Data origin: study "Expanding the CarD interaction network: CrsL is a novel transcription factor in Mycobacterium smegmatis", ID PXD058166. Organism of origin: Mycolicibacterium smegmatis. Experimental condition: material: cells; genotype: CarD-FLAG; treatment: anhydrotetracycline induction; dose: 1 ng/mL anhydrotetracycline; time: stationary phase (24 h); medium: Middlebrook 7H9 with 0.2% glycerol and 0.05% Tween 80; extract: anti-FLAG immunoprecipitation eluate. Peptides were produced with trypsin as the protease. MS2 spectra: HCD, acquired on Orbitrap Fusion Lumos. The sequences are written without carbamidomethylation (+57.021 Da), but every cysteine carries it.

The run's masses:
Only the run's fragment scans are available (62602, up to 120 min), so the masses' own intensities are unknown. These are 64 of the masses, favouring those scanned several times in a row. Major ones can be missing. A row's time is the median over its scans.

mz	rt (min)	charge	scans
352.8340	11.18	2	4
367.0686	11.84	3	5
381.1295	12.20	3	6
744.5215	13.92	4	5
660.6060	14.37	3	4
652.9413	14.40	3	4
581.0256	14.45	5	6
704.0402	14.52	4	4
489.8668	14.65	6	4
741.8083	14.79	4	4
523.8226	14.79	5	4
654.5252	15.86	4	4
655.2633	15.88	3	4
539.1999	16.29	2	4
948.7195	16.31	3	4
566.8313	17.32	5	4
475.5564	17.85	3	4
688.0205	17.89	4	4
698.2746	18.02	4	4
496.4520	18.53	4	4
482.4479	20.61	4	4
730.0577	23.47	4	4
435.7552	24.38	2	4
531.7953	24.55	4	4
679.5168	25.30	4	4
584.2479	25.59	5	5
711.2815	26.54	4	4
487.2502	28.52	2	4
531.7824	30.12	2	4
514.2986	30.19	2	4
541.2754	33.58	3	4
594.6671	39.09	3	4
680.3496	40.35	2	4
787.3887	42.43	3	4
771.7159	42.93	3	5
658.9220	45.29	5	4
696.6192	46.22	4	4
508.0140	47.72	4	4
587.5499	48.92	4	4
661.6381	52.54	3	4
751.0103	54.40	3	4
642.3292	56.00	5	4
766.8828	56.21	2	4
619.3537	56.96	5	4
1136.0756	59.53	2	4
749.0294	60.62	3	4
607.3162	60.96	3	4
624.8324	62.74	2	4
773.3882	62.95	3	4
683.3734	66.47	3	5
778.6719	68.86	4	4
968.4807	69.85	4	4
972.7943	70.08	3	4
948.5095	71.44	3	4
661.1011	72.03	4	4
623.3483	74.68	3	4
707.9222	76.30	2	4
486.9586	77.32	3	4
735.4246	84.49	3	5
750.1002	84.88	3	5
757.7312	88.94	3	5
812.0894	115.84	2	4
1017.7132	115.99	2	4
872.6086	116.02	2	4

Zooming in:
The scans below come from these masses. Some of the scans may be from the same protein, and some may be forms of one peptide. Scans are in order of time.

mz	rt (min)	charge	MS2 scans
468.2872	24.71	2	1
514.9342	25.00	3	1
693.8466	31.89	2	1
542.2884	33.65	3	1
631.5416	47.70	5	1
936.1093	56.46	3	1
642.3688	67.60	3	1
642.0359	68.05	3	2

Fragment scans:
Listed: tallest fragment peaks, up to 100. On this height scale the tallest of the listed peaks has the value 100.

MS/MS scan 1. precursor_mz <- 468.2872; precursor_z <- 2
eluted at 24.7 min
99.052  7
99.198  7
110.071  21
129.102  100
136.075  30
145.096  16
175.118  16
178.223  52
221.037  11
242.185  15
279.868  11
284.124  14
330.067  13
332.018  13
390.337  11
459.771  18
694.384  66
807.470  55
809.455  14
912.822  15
Annotation: y1 +R = 175.118, y6 = 694.384, y7 +L = 807.470, b2 +KL = 242.185, prec-NH3^2 = 459.771
Best candidate: KLFSALTR
P(correct): 90%
From: Alpha/beta hydrolase family protein (MSMEI_1530, I7FGM4)

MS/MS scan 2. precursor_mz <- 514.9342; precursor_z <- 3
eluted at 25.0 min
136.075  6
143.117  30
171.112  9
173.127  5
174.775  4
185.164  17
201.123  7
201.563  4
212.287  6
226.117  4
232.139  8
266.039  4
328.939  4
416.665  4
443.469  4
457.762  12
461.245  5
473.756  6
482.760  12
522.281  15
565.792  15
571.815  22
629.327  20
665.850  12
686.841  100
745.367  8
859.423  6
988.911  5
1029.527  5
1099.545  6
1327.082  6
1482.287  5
Annotation: y9^2 = 457.762, y10^2 +E = 522.281, y11^2 +V = 571.815, y12^2 +D = 629.327, y13^2 +D = 686.841, b2 +AV = 171.112, a2 = 143.117
Best candidate: AVDDVEAGGLVEGRR
P(correct): 90%
From: Alpha/beta hydrolase family protein (MSMEI_1530, I7FGM4)

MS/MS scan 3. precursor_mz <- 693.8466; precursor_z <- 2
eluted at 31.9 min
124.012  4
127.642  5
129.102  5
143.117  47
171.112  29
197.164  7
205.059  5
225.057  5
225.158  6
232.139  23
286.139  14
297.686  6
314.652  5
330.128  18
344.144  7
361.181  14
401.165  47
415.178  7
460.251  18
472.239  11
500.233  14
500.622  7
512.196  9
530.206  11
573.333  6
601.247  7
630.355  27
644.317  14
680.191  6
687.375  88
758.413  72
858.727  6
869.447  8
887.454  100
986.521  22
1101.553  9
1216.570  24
Annotation: y2 +GR = 232.139, y3 +E = 361.181, y4 +V = 460.251, y5 +L = 573.333, y6 +G = 630.355, y7 +G = 687.375, y8 +A = 758.413, y9 +E = 887.454, y10 +V = 986.521, y11 +D = 1101.553, y12 +D = 1216.570, b2 +AV = 171.112, b3 +D = 286.139, b4 +D = 401.165, b5 +V = 500.233, y9-H2O = 869.447, a2 = 143.117, a5 = 472.239, int. VDD = 330.128, int. DVE = 344.144, int. DVEA = 415.178
Best candidate: AVDDVEAGGLVEGR
P(correct): 99%
From: Alpha/beta hydrolase family protein (MSMEI_1530, I7FGM4)

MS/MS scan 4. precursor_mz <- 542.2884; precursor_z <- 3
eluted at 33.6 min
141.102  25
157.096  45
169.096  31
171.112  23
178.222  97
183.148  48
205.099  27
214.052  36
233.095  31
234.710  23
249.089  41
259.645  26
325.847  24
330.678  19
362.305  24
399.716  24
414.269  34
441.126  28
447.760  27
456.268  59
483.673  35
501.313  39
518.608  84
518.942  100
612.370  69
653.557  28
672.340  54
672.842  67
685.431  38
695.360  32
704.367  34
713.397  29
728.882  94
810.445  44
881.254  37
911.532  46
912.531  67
Annotation: y4 = 414.269, y6 +PT = 612.370, y12^2 = 672.340, y13^2 +L = 728.882, y14^3 +P = 518.608, b2 +AP = 169.096, a2 = 141.102, y14^3 M+1 = 518.942, y12^2 M+1 = 672.842
Best candidate: APLGWNMKDPTPVAK
P(correct): 90%
From: Enoyl-[acyl-carrier-protein] reductase [NADH] (inhA, P42829)

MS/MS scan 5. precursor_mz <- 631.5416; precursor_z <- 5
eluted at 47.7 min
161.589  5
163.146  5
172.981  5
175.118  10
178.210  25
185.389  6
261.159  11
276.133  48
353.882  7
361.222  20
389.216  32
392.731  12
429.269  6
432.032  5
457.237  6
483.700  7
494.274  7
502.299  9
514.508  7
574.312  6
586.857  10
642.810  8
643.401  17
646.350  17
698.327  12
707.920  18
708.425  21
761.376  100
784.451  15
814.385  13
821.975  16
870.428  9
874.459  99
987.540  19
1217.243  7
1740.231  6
Annotation: y1 +R = 175.118, y11^2 = 642.810, y15^2 = 870.428, b10^3 = 353.882, b11^2 +L = 586.857, b12^2 +L = 643.401, b12^3 = 429.269, b13^2 +E = 707.920, b15^2 +LD = 821.975, y4-NH3 = 457.237, y12-NH3^2 = 698.327, b13^2 M+1 = 708.425
Best candidate: IADRLPKPAPLLELDVQNEEHLSTLADR
P(correct): 90%
From: Enoyl-[acyl-carrier-protein] reductase [NADH] (inhA, P42829)

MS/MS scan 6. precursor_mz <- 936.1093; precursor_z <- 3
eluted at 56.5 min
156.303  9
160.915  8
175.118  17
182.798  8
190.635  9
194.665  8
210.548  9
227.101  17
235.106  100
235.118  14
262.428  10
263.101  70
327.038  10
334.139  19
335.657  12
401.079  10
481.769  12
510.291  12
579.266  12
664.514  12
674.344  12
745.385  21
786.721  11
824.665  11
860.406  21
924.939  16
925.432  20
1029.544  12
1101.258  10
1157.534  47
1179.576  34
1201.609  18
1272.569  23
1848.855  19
Annotation: y1 +R = 175.118, y6 = 674.344, y7 +A = 745.385, y8 +D = 860.406, y11 +PAE = 1157.534, y11^2 = 579.266, y12 +D = 1272.569, y18 = 1848.855, y18^2 = 924.939, y23^2 = 1179.576, b2 +DF = 263.101, b3 +A = 334.139, a2 = 235.106, int. PE = 227.101, int. PH = 235.118, int. PEVAL = 510.291
Best candidate: DFADPEVALPHAVTADPAEDAAALEDR
P(correct): 90%
From: Alpha/beta hydrolase family protein (MSMEI_1530, I7FGM4)

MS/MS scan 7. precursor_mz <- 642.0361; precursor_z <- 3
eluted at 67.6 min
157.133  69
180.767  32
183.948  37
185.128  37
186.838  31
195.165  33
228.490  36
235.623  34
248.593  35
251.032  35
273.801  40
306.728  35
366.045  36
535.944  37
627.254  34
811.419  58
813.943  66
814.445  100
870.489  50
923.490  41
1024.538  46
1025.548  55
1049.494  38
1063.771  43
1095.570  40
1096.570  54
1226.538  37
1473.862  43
Annotation: y8 = 923.490, y9 +T = 1024.538, y10 +A = 1095.570, y15^2 = 813.943, y16^2 +L = 870.489, b2 +AL = 185.128, a2 = 157.133, y15^2 M+1 = 814.445, y9 M+1 = 1025.548, y10 M+1 = 1096.570
Best candidate: ALLTGFLLATLAGDKTYR
P(correct): 90%
From: Alpha/beta hydrolase family protein (MSMEI_1530, I7FGM4)

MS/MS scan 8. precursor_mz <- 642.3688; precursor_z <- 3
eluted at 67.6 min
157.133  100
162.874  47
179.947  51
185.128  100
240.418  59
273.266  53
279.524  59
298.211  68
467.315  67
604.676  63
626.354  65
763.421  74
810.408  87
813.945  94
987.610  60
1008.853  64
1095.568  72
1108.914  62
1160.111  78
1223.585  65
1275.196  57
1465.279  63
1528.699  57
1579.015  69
Annotation: y7 = 810.408, y10 +ATL = 1095.568, y14^2 = 763.421, y15^2 +T = 813.945, b2 +AL = 185.128, b3 +L = 298.211, a2 = 157.133
Best candidate: ALLTGFLLATLAGDKTYR at M+1
P(correct): 90%
From: Alpha/beta hydrolase family protein (MSMEI_1530, I7FGM4)

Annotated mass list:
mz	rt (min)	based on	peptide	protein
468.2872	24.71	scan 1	KLFSALTR	Alpha/beta hydrolase family protein (I7FGM4)
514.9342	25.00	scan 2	AVDDVEAGGLVEGRR	Alpha/beta hydrolase family protein (I7FGM4)
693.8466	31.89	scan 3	AVDDVEAGGLVEGR	Alpha/beta hydrolase family protein (I7FGM4)
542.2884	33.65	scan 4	APLGWNMKDPTPVAK	inhA
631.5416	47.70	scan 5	IADRLPKPAPLLELDVQNEEHLSTLADR	inhA
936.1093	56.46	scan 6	DFADPEVALPHAVTADPAEDAAALEDR	Alpha/beta hydrolase family protein (I7FGM4)
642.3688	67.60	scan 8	ALLTGFLLATLAGDKTYR at M+1	Alpha/beta hydrolase family protein (I7FGM4)
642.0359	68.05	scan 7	ALLTGFLLATLAGDKTYR	Alpha/beta hydrolase family protein (I7FGM4)

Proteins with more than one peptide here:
- Scans 1, 2, 3, 6, 7 and 8: 5 peptides of Alpha/beta hydrolase family protein (MSMEI_1530, I7FGM4). These scans cover residues 6-13, 198-212 and 232-276 of its 283 residues.
- Scans 4 and 5: 2 peptides of Enoyl-[acyl-carrier-protein] reductase [NADH] (inhA, P42829). These scans cover residues 50-77 and 226-240 of its 269 residues.